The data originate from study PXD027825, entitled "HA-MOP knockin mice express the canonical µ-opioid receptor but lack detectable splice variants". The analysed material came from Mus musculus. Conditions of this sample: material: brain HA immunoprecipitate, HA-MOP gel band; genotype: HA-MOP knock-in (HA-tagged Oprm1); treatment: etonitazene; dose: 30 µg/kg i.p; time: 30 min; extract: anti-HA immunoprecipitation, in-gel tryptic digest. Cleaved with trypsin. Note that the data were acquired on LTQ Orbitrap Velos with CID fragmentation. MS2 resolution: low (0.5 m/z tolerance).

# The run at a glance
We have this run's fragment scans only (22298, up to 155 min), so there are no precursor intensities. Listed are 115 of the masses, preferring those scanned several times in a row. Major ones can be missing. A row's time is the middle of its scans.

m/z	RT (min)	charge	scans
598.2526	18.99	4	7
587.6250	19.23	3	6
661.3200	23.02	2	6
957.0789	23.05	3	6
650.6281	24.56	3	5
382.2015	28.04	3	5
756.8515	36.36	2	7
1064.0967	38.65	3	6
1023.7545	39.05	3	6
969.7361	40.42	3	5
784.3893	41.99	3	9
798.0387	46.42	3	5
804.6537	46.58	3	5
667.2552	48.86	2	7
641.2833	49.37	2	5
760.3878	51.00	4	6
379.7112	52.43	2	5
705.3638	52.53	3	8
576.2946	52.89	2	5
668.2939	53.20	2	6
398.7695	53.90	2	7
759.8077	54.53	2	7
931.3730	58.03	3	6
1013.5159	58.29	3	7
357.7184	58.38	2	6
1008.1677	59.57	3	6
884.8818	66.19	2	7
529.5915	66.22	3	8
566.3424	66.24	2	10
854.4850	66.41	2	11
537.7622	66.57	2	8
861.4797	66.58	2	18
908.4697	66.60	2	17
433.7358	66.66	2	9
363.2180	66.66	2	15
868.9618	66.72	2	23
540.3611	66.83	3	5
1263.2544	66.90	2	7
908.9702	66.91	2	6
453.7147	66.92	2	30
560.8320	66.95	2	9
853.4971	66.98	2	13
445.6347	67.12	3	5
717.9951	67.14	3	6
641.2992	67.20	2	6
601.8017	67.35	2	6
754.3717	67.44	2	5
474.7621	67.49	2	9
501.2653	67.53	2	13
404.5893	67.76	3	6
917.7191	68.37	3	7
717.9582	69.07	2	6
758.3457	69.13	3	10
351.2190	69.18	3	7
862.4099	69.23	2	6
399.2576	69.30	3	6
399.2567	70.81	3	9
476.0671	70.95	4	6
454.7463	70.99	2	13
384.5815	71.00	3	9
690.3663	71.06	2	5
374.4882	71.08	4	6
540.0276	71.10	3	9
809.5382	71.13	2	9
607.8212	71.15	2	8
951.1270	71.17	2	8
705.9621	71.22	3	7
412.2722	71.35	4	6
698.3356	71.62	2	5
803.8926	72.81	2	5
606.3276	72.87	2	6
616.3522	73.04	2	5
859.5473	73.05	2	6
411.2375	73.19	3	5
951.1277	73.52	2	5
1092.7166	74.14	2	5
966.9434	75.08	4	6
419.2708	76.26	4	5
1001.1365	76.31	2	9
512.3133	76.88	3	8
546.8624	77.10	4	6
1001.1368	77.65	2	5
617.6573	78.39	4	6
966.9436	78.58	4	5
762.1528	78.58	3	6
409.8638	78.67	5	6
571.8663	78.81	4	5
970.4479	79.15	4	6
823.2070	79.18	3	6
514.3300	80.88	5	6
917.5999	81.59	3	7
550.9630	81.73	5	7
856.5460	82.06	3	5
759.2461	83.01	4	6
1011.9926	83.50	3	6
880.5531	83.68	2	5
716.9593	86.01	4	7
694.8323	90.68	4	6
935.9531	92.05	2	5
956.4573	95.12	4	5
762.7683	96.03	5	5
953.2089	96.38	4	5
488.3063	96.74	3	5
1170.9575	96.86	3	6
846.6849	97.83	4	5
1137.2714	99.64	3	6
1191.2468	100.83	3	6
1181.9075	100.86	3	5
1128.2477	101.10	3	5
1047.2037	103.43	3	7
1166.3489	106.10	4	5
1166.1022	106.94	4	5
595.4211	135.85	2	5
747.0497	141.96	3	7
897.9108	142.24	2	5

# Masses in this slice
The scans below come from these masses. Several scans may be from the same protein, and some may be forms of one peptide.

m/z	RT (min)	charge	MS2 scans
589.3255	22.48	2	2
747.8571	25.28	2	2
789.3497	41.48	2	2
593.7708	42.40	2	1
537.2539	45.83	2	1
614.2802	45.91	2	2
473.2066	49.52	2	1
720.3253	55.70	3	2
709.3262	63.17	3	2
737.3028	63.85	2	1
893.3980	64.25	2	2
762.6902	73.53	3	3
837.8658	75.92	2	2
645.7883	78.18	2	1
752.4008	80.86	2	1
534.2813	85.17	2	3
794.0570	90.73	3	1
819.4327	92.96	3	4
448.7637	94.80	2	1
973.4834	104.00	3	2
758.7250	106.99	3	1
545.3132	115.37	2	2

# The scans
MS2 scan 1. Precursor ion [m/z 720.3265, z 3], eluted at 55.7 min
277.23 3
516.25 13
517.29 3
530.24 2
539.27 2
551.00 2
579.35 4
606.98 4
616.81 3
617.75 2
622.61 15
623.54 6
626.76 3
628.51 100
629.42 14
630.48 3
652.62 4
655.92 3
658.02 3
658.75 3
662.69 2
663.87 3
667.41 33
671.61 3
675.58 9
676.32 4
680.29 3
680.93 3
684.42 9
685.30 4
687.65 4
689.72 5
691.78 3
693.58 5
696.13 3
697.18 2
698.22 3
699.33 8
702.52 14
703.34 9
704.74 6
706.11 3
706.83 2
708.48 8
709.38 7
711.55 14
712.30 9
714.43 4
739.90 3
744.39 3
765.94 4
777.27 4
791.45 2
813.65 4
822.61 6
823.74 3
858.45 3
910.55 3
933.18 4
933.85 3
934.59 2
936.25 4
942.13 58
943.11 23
Peak assignments: 277.23 is b2 | 516.25 is y5 | 517.29 is y5 isotope | 622.61 is y18-H2O 3+ or y18-NH3 3+ | 628.51 is y18 3+ | 744.39 is y7 | 858.45 is y8 | 942.13 is y18 2+
Top candidate: FEPGM[Oxidation]HEQQGGSNDIGGINR - 0.98

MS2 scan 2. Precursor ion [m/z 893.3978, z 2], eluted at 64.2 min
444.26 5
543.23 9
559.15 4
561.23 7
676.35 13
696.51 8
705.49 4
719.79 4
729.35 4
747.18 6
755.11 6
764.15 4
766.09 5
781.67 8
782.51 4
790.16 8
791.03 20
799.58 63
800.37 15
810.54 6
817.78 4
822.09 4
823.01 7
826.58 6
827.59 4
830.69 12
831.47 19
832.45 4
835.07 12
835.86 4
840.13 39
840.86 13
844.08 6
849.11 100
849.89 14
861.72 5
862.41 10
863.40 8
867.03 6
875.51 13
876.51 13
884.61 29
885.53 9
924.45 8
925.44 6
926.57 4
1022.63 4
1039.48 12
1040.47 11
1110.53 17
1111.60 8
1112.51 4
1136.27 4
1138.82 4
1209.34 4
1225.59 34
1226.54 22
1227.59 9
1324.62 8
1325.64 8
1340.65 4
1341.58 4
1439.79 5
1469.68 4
Peak assignments: 444.26 is b5-H2O | 543.23 is b6-H2O | 561.23 is b6 | 676.35 is b7 | 696.51 is y7 | 729.35 is b8-H2O | 799.58 is y16 2+ or b16 2+ | 810.54 is y8 | 840.13 is b17-H2O 2+ | 849.11 is b17 2+ | 862.41 is b9 | 884.61 is p-H2O 2+ | 924.45 is y9 | 925.44 is y9 isotope | 1039.48 is y10 | 1110.53 is y11 | 1111.60 is y11 isotope | 1225.59 is y12 | 1226.54 is y12 isotope | 1324.62 is y13 | 1325.64 is y13 isotope | 1340.65 is b13 | 1439.79 is y14
Top candidate: TSASDVDADNNHLGAEVA - 0.99

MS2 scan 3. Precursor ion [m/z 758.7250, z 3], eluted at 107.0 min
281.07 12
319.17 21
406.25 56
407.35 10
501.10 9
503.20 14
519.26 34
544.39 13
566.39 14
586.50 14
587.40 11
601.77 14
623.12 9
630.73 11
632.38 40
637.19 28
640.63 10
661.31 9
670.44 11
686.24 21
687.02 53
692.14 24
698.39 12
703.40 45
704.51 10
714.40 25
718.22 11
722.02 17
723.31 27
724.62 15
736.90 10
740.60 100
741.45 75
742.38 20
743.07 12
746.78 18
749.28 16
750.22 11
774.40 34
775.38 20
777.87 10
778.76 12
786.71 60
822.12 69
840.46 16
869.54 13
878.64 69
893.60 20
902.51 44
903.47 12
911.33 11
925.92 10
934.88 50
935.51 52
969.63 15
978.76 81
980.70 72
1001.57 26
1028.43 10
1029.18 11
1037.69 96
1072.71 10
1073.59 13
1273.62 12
Peak assignments: nothing assigned
Top candidate: no peptide assigned

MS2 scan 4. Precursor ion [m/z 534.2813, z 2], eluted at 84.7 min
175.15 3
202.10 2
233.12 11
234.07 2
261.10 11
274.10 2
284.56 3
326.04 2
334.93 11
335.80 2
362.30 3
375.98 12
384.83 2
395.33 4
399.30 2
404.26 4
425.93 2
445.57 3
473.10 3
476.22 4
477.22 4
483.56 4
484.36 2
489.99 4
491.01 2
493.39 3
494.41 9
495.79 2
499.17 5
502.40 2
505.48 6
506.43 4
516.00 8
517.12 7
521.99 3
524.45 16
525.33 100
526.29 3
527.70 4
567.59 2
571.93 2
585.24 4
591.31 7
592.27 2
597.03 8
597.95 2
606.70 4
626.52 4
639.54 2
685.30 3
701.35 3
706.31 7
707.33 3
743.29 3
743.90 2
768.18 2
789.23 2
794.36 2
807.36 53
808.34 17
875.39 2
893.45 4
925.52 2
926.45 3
Peak assignments: 175.15 is y1 | 233.12 is a2 | 261.10 is b2 | 362.30 is b3 | 404.26 is y7 2+ | 477.22 is b4 | 525.33 is p-H2O 2+ | 591.31 is y5 | 592.27 is y5 isotope | 706.31 is y6 | 707.33 is y6 isotope | 794.36 is b7 | 807.36 is y7 | 808.34 is y7 isotope | 875.39 is b8-H2O | 893.45 is b8
Top candidate: FLTDGM[Oxidation]LVR - 0.99

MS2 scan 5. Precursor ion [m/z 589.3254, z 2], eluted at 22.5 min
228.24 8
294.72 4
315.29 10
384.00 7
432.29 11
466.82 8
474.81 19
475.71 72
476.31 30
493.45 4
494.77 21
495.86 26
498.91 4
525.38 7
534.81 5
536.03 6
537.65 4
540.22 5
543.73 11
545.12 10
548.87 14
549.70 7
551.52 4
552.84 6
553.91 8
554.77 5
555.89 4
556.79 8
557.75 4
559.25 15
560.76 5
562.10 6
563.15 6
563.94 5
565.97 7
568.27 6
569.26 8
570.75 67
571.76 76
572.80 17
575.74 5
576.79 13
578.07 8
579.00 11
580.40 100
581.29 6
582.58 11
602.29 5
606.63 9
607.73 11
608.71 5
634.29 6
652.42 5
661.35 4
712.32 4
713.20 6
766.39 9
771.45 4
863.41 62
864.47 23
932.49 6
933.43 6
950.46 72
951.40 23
Peak assignments: 228.24 is b2 | 315.29 is b3 | 432.29 is y9 2+ | 475.71 is y10 2+ | 580.40 is p-H2O 2+ | 634.29 is y6-H2O | 766.39 is y8 | 863.41 is y9 | 864.47 is y9 isotope | 932.49 is y10-H2O | 950.46 is y10 | 951.40 is y10 isotope
Top candidate: VKSPGGPGSHVR - 0.99

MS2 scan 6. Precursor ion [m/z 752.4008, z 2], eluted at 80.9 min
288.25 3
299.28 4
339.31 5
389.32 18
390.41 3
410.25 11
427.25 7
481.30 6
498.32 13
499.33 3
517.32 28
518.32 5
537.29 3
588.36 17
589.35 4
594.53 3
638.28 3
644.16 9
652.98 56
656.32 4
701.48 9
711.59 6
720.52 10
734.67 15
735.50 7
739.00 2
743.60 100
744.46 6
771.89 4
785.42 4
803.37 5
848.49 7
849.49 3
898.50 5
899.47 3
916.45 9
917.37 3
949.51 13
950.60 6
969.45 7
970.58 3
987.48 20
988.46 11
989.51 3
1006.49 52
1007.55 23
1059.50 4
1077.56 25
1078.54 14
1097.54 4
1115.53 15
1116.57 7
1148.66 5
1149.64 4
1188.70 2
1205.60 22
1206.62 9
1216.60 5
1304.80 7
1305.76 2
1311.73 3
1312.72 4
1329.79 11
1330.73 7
Peak assignments: 288.25 is y2 | 299.28 is b3 | 339.31 is b4-NH3 | 389.32 is y3 | 390.41 is y3 isotope | 410.25 is b5-NH3 | 427.25 is b5 | 481.30 is b6-NH3 | 498.32 is b6 | 517.32 is y4 | 518.32 is y4 isotope | 537.29 is b7-H2O | 588.36 is y5 | 589.35 is y5 isotope | 638.28 is b8-H2O | 652.98 is y13 2+ | 656.32 is b8 | 701.48 is y6 | 743.60 is p-H2O 2+ | 785.42 is b9-H2O | 803.37 is b9 | 848.49 is y7 | 849.49 is y7 isotope | 898.50 is b10-H2O | 916.45 is b10 | 917.37 is b10 isotope | 949.51 is y8 | 950.60 is y8 isotope | 969.45 is b11-H2O | 987.48 is b11 | 988.46 is b11 isotope | 1006.49 is y9 | 1007.55 is y9 isotope | 1059.50 is y10-H2O | 1077.56 is y10 | 1078.54 is y10 isotope | 1097.54 is b12-H2O | 1115.53 is b12 | 1116.57 is b12 isotope | 1148.66 is y11 | 1205.60 is y12 | 1206.62 is y12 isotope | 1216.60 is b13 | 1304.80 is y13 | 1305.76 is y13 isotope | 1311.73 is b14-H2O | 1312.72 is b14-NH3 | 1329.79 is b14 | 1330.73 is b14 isotope
Top candidate: AQVGAAGTM[Oxidation]LAQTLR - 0.99

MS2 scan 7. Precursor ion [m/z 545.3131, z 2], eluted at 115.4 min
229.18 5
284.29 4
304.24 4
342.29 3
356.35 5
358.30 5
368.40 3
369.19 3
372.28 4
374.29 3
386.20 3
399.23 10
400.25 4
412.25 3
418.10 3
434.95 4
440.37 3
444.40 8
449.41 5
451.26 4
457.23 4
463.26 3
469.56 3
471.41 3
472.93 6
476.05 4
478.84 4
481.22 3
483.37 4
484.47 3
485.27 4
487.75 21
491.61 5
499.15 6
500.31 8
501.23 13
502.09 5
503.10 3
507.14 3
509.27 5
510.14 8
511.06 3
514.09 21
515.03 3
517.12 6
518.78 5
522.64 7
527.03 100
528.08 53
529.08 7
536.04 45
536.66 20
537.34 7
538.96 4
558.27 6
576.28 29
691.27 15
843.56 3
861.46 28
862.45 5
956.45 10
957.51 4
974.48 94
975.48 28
Peak assignments: 229.18 is y2 | 342.29 is y3 | 399.23 is y4 | 400.25 is y4 isotope | 463.26 is b4 | 514.09 is y5 | 515.03 is y5 isotope | 536.04 is p-H2O 2+ | 558.27 is b5-H2O | 576.28 is b5 | 691.27 is b6 | 861.46 is b8 | 862.45 is b8 isotope | 956.45 is b9-H2O | 957.51 is b9-H2O isotope | 974.48 is b9 | 975.48 is b9 isotope
Top candidate: FTTLLDGLLP - 0.99

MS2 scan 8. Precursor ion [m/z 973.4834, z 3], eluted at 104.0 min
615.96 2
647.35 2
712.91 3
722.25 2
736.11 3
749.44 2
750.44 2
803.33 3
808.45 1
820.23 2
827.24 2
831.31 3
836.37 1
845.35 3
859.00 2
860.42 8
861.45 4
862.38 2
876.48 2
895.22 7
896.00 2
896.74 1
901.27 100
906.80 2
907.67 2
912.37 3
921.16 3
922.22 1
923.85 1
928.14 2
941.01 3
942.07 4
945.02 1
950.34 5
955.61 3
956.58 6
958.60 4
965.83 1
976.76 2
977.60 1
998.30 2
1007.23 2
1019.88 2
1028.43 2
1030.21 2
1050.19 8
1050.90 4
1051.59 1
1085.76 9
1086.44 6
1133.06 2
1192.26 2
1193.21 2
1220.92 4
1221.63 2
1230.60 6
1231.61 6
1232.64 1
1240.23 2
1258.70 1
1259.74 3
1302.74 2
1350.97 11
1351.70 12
Peak assignments: nothing assigned
Top candidate: no confident match

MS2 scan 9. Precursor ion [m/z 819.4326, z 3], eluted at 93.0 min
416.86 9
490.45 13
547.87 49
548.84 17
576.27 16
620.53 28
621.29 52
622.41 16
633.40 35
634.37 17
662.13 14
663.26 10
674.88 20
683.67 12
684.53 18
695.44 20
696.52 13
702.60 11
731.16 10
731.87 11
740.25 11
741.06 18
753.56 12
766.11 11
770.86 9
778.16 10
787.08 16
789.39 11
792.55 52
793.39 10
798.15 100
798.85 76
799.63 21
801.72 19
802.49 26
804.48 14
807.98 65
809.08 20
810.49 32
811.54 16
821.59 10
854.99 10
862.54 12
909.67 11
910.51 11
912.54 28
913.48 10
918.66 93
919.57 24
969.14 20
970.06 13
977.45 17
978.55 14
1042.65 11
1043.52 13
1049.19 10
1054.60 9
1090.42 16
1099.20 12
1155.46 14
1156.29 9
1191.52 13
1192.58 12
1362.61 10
Peak assignments: 741.06 is y14 2+ | 798.15 is y15 2+ | 854.99 is y16 2+ | 969.14 is b17-H2O 2+ | 1042.65 is y10 or b18 2+ | 1043.52 is y19 2+ | 1099.20 is b19 2+
Top candidate: EELVYNLDPLNNLGRTLEIPGS - 0.40

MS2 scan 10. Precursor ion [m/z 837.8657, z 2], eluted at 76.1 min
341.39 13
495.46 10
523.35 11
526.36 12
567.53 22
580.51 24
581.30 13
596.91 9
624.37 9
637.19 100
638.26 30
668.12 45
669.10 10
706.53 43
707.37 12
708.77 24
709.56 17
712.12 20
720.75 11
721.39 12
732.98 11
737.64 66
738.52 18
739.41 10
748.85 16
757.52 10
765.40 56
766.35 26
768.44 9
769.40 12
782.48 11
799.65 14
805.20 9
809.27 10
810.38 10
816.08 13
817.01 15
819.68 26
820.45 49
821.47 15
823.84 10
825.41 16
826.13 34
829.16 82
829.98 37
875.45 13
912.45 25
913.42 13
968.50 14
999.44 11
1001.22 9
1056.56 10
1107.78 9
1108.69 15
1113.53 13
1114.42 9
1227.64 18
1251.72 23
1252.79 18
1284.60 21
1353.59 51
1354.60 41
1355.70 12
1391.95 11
Peak assignments: 706.53 is y11 | 707.37 is y11 isotope | 768.44 is b10 | 825.41 is b11 | 829.16 is p-H2O 2+ | 912.45 is b12 | 913.42 is b12 isotope | 1056.56 is b14 | 1113.53 is b15 | 1114.42 is b15 isotope | 1227.64 is b17 | 1284.60 is b18
Top candidate: QIPGGGSGGGGSGSGGGGGGSGGG - 0.50

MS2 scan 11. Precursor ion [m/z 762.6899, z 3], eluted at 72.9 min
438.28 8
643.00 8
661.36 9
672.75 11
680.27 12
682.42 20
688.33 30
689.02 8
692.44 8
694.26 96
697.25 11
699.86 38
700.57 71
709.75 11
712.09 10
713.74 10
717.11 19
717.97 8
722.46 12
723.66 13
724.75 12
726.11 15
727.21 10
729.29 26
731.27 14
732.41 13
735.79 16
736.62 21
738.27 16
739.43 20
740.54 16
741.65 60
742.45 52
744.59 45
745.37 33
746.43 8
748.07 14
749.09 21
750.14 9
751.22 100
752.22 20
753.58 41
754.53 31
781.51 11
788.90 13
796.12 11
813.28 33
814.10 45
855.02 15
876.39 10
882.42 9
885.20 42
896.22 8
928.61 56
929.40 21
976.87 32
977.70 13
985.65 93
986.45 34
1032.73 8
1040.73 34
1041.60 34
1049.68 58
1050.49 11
Peak assignments: 438.28 is y3 | 643.00 is y10 2+ | 661.36 is b6 | 682.42 is y5 | 699.86 is y11 2+ | 753.58 is b13 2+ | 781.51 is y6 | 813.28 is y13 2+ | 885.20 is y14 2+ | 928.61 is y15 2+ | 985.65 is y16 2+ | 1049.68 is y17 2+
Top candidate: TSQNSE[Methyl]LNNM[Oxidation]QDLVEDYKK - 0.85

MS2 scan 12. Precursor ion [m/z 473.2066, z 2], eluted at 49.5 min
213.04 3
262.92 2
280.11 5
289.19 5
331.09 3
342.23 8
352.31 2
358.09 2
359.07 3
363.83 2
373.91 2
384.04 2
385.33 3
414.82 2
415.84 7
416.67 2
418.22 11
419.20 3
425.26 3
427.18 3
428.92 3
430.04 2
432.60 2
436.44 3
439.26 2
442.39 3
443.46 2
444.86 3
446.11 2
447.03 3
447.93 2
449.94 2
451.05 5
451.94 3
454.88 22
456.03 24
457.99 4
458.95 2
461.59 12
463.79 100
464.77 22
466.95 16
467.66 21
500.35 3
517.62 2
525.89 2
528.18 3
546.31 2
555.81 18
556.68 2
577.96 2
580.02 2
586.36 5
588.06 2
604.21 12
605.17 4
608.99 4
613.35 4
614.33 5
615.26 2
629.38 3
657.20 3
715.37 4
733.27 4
Peak assignments: 213.04 is b2 | 289.19 is y3 | 342.23 is b3 | 418.22 is y4 | 419.20 is y4 isotope | 463.79 is p-H2O 2+ | 528.18 is b4 | 586.36 is y5-H2O | 604.21 is y5 | 605.17 is y5 isotope | 657.20 is b5 | 715.37 is y6-H2O | 733.27 is y6
Top candidate: DPEWEGGR - 0.99

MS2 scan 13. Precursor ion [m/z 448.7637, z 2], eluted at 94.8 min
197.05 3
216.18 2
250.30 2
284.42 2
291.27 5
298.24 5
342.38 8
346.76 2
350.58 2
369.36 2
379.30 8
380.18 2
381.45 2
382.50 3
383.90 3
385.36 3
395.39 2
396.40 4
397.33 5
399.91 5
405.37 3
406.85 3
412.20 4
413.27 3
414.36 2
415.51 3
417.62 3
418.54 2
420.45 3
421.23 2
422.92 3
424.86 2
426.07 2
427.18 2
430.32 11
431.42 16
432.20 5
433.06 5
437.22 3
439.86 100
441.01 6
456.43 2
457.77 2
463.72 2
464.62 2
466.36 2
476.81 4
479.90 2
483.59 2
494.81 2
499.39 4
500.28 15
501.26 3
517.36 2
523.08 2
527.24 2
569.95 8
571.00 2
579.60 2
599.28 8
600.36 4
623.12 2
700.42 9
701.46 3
Peak assignments: nothing assigned
Top candidate: no confident match

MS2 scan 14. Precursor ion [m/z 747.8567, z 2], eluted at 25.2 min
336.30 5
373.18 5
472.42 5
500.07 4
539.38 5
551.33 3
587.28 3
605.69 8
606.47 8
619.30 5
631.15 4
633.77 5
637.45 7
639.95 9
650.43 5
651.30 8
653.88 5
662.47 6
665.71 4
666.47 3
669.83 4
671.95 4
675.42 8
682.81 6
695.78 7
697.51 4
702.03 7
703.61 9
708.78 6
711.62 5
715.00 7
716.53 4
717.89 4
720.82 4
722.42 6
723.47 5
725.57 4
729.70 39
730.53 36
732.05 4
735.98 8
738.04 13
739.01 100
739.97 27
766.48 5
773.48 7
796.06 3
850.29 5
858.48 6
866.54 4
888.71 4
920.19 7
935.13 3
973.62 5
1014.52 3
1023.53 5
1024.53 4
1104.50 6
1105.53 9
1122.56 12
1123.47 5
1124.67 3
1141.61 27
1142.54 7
Peak assignments: 336.30 is b3-H2O | 373.18 is y3 | 472.42 is y4 | 619.30 is b6-H2O | 637.45 is b6 | 639.95 is y11 2+ | 739.01 is p-H2O 2+ | 858.48 is y7 | 973.62 is y8 | 1023.53 is b9 | 1024.53 is b9 isotope | 1104.50 is b10-H2O | 1105.53 is b10-NH3 | 1122.56 is b10 | 1123.47 is b10 isotope | 1141.61 is y10 | 1142.54 is y10 isotope
Top candidate: ESHPADKEEVPEK - 0.99

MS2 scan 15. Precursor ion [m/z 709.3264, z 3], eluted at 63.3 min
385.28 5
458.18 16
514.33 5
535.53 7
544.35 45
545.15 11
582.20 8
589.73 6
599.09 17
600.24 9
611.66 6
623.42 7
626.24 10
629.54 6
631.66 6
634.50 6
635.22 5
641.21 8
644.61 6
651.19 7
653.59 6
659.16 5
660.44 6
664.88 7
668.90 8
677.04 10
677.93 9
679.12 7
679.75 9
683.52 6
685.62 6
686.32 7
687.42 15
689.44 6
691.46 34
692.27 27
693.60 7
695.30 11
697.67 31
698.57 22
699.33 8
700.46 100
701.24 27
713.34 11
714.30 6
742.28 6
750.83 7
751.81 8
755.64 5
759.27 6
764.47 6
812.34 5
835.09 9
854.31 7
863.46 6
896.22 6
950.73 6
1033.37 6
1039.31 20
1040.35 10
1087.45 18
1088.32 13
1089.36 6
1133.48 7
Peak assignments: 458.18 is b4 | 544.35 is y10 2+ | 582.20 is y5-NH3 | 626.24 is b6 | 641.21 is b13 2+ | 695.30 is b7-H2O | 713.34 is b7 | 714.30 is b7 isotope | 750.83 is y14 2+ | 759.27 is y6 | 835.09 is y16 2+ | 863.46 is b17 2+ | 1039.31 is b10 | 1040.35 is b10 isotope | 1087.45 is y10 | 1088.32 is y10 isotope
Top candidate: PSLC[Carbamidomethyl]PASPTQPGSSC[Carbamidomethyl]PTPER - 0.90

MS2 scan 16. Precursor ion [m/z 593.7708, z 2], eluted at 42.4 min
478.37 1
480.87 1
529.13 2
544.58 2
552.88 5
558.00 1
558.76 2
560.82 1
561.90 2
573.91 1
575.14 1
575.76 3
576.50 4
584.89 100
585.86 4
Peak assignments: 584.89 is p-H2O 2+
Top candidate: EPEC[Carbamidomethyl]IHVM[Oxidation]R - 0.90

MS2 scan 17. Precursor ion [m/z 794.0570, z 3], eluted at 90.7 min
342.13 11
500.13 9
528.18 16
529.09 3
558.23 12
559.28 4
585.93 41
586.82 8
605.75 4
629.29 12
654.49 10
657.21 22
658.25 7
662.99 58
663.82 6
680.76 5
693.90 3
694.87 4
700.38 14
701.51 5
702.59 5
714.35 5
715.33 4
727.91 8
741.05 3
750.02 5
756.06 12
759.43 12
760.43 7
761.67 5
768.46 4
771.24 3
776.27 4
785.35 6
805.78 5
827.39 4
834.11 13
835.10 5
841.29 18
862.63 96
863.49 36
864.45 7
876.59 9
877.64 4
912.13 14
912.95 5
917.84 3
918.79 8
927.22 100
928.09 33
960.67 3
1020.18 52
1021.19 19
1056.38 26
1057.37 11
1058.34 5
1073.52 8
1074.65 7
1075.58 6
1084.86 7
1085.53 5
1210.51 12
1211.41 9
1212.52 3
Relative to scan 12, this peptide measures about 1434.75 Da heavier. Shared peaks include that scan's b3, b4 and b5.
Peak assignments: 342.13 is b3 | 528.18 is b4 | 529.09 is b4 isotope | 558.23 is y5 | 559.28 is y5 isotope | 585.93 is y11 2+ | 629.29 is y6 | 654.49 is b12 2+ | 657.21 is b5 | 658.25 is b5 isotope | 662.99 is y13 2+ | 700.38 is y7 | 701.51 is y7 isotope | 714.35 is b6 | 756.06 is y21 3+ | 759.43 is b14 2+ | 771.24 is b7 | 834.11 is y16 2+ | 841.29 is b15 2+ | 862.63 is y17 2+ | 876.59 is b16 2+ | 912.13 is b17 2+ | 927.22 is y18 2+ or b8 | 960.67 is b18 2+ | 1020.18 is y19 2+ | 1056.38 is b9 | 1057.37 is b9 isotope | 1073.52 is y10 | 1074.65 is y10 isotope | 1210.51 is b11 | 1211.41 is b11 isotope
Top candidate: DPEWEGGREPGPPLYAAPSNLK - 0.99

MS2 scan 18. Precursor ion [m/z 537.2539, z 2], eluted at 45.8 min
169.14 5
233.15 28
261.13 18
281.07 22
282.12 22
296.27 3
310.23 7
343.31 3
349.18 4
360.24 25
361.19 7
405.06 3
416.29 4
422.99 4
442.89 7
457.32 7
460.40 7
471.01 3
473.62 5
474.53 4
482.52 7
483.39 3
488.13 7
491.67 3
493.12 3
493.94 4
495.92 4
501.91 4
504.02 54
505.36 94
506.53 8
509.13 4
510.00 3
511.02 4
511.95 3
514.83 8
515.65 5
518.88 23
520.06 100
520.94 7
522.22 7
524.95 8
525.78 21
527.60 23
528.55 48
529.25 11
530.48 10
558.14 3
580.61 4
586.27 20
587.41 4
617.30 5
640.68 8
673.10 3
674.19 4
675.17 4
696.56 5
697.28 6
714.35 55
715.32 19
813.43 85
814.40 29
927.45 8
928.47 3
Peak assignments: 233.15 is a2 | 261.13 is b2 | 310.23 is y2 | 360.24 is b3 | 361.19 is b3 isotope | 457.32 is y3 | 528.55 is p-H2O 2+ | 586.27 is y4 | 587.41 is y4 isotope | 617.30 is b5 | 697.28 is y5-NH3 | 714.35 is y5 | 715.32 is y5 isotope | 813.43 is y6 | 814.40 is y6 isotope | 927.45 is b7 | 928.47 is b7 isotope
Top candidate: M[Oxidation]IVQEM[Oxidation]YK - 0.99

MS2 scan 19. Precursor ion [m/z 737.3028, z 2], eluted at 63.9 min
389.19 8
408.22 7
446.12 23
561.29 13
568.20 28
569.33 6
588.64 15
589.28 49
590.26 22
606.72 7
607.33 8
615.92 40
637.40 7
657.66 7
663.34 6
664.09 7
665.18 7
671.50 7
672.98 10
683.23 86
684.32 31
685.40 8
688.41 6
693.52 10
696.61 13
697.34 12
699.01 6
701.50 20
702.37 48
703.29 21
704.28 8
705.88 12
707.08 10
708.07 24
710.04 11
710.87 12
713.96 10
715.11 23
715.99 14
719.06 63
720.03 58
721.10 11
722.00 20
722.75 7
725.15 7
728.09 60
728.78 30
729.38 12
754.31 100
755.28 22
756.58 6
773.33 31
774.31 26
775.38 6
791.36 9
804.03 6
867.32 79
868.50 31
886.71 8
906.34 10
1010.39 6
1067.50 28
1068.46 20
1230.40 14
Peak assignments: 389.19 is b3-H2O | 408.22 is y3 | 446.12 is b4-H2O | 568.20 is y4 | 569.33 is y4 isotope | 589.28 is b5-H2O | 606.72 is y10-H2O 2+ | 615.92 is y10 2+ | 665.18 is y5-H2O | 672.98 is y11 2+ | 683.23 is y5 | 684.32 is y5 isotope | 702.37 is b6-H2O | 728.09 is p-H2O 2+ | 754.31 is y6 | 755.28 is y6 isotope | 773.33 is b7-H2O | 791.36 is b7 | 867.32 is y7 | 868.50 is y7 isotope | 906.34 is b8 | 1010.39 is y8 | 1067.50 is y9 | 1068.46 is y9 isotope | 1230.40 is y10
Top candidate: ENYGE[Methyl]LADC[Carbamidomethyl]C[Carbamidomethyl]TK - 0.90

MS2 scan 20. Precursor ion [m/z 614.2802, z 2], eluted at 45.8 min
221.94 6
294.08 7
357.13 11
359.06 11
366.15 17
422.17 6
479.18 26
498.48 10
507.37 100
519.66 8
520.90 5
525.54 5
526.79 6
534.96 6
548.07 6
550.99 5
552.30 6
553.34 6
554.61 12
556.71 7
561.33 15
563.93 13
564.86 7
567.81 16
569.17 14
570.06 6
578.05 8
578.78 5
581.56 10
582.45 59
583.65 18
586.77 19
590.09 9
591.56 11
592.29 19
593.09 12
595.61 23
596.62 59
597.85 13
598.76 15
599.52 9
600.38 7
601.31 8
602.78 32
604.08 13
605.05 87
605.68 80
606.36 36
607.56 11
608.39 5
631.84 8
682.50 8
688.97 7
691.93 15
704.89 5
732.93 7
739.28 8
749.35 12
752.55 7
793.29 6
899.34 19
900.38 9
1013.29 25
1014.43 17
Peak assignments: 294.08 is y2 | 422.17 is y3 | 479.18 is y4 | 507.37 is y8 2+ | 563.93 is y9 2+ | 592.29 is y5 | 605.05 is p-H2O 2+ | 739.28 is y6 | 749.35 is b6 | 899.34 is y7 | 900.38 is y7 isotope | 1013.29 is y8 | 1014.43 is y8 isotope
Top candidate: TLNC[Carbamidomethyl]M[Oxidation]IGQM[Oxidation]K - 0.99

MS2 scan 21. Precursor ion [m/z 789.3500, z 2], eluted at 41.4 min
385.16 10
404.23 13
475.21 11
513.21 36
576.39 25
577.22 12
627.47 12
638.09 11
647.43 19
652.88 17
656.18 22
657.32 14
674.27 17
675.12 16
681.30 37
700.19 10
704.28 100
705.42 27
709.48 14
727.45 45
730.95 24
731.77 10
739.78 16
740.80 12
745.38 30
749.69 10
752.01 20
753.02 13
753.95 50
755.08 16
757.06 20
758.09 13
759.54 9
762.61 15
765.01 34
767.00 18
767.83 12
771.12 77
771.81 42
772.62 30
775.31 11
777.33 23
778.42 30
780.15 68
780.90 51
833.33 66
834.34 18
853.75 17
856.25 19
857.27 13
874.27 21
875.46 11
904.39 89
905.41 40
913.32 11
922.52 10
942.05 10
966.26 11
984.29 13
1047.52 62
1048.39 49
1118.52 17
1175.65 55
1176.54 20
Peak assignments: 385.16 is b4-H2O | 404.23 is y4 | 475.21 is y5 | 513.21 is b6-H2O | 576.39 is y6 | 577.22 is y6 isotope | 647.43 is y7 | 652.88 is y14 2+ | 656.18 is b7-H2O | 674.27 is b7 | 681.30 is y15 2+ | 704.28 is y8 | 705.42 is y8 isotope | 745.38 is b8 | 780.15 is p-H2O 2+ | 833.33 is y9 | 834.34 is y9 isotope | 856.25 is b9-H2O | 857.27 is b9-H2O isotope | 874.27 is b9 | 875.46 is b9 isotope | 904.39 is y10 | 905.41 is y10 isotope | 913.32 is b10-H2O | 984.29 is b11-H2O | 1047.52 is y11 | 1048.39 is y11 isotope | 1118.52 is y12 | 1175.65 is y13 | 1176.54 is y13 isotope
Top candidate: ESGEGAE[Methyl]AEGATAEGAK - 0.90

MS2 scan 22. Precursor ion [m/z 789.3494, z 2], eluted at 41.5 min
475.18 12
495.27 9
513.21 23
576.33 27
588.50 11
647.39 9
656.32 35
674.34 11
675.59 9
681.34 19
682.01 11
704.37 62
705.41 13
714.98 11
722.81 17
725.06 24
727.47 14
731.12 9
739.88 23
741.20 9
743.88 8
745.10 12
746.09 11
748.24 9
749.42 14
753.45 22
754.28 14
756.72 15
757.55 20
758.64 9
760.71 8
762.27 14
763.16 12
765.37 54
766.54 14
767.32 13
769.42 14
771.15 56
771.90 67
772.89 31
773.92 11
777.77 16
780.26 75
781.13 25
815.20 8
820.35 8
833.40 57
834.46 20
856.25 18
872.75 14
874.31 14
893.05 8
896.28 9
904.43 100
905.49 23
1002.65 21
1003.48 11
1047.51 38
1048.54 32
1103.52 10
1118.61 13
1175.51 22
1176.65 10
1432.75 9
Same precursor as scan 21 and at about the same time. The peaks in common include that scan's y7, y8, y9, y10, y11, y12, y13 and y15 2+.
Peak assignments: 475.18 is y5 | 513.21 is b6-H2O | 576.33 is y6 | 588.50 is y13 2+ | 647.39 is y7 | 656.32 is b7-H2O | 674.34 is b7 | 681.34 is y15 2+ | 704.37 is y8 | 705.41 is y8 isotope | 725.06 is y16 2+ | 780.26 is p-H2O 2+ | 833.40 is y9 | 834.46 is y9 isotope | 856.25 is b9-H2O | 874.31 is b9 | 904.43 is y10 | 905.49 is y10 isotope | 1047.51 is y11 | 1048.54 is y11 isotope | 1103.52 is b12 | 1118.61 is y12 | 1175.51 is y13 | 1176.65 is y13 isotope
Top candidate: ESGEGAE[Methyl]AEGATAEGAK - 0.90

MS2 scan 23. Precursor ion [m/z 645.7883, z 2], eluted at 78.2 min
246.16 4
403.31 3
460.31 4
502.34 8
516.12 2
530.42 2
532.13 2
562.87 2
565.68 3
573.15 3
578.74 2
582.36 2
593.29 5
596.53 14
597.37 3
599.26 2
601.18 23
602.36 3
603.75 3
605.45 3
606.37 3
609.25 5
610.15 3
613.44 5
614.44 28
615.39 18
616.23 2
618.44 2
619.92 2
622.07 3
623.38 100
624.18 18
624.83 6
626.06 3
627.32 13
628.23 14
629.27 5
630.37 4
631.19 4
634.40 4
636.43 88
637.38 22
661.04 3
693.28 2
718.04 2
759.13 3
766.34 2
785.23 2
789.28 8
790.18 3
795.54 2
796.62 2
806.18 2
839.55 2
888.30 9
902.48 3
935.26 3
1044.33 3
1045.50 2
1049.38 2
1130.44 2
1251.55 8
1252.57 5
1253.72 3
Peak assignments: 246.16 is a3 | 502.34 is y5 | 532.13 is b5 | 636.43 is p-H2O 2+ | 789.28 is b8 | 790.18 is b8 isotope | 888.30 is b9 | 1130.44 is b11
Top candidate: ADSEEEGAVELAA - 0.99

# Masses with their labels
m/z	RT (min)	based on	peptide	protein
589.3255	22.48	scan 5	VKSPGGPGSHVR	Trim3
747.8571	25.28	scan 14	ESHPADKEEVPEK	Dnajc16
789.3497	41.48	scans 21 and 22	ESGEGAE[Methyl]AEGATAEGAK	Marcks
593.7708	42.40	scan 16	EPEC[Carbamidomethyl]IHVM[Oxidation]R	Hspa12a
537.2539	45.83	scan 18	M[Oxidation]IVQEM[Oxidation]YK	Nckipsd
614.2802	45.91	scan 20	TLNC[Carbamidomethyl]M[Oxidation]IGQM[Oxidation]K	Exoc5
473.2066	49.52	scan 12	DPEWEGGR	Efs
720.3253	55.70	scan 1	FEPGM[Oxidation]HEQQGGSNDIGGINR	Tmem132b
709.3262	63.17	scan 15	PSLC[Carbamidomethyl]PASPTQPGSSC[Carbamidomethyl]PTPER	Efs
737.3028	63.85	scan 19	ENYGE[Methyl]LADC[Carbamidomethyl]C[Carbamidomethyl]TK	Alb
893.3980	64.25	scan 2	TSASDVDADNNHLGAEVA	Sema4a
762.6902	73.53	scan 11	TSQNSE[Methyl]LNNM[Oxidation]QDLVEDYKK	KRT2 of Homo sapiens (or a close relative), a contaminant
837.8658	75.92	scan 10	QIPGGGSGGGGSGSGGGGGGSGGG (only a guess)	Srp68, if the peptide is right
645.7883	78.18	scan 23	ADSEEEGAVELAA	Dync1i1
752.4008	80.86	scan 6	AQVGAAGTM[Oxidation]LAQTLR	Efs
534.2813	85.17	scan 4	FLTDGM[Oxidation]LVR	Dhx35
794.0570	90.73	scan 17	DPEWEGGREPGPPLYAAPSNLK	Efs
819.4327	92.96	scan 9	EELVYNLDPLNNLGRTLEIPGS (only a guess)	C4b, if the peptide is right
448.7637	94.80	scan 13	no label	-
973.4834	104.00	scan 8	no label	-
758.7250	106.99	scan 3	no label	-
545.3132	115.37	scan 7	FTTLLDGLLP	Efs

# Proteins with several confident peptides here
- Scans 6, 7, 12, 15 and 17: 5 peptides of Embryonal Fyn-associated substrate (Efs, Q64355). These scans cover residues 74-93, 203-224, 501-515 and 551-560 of its 560 residues.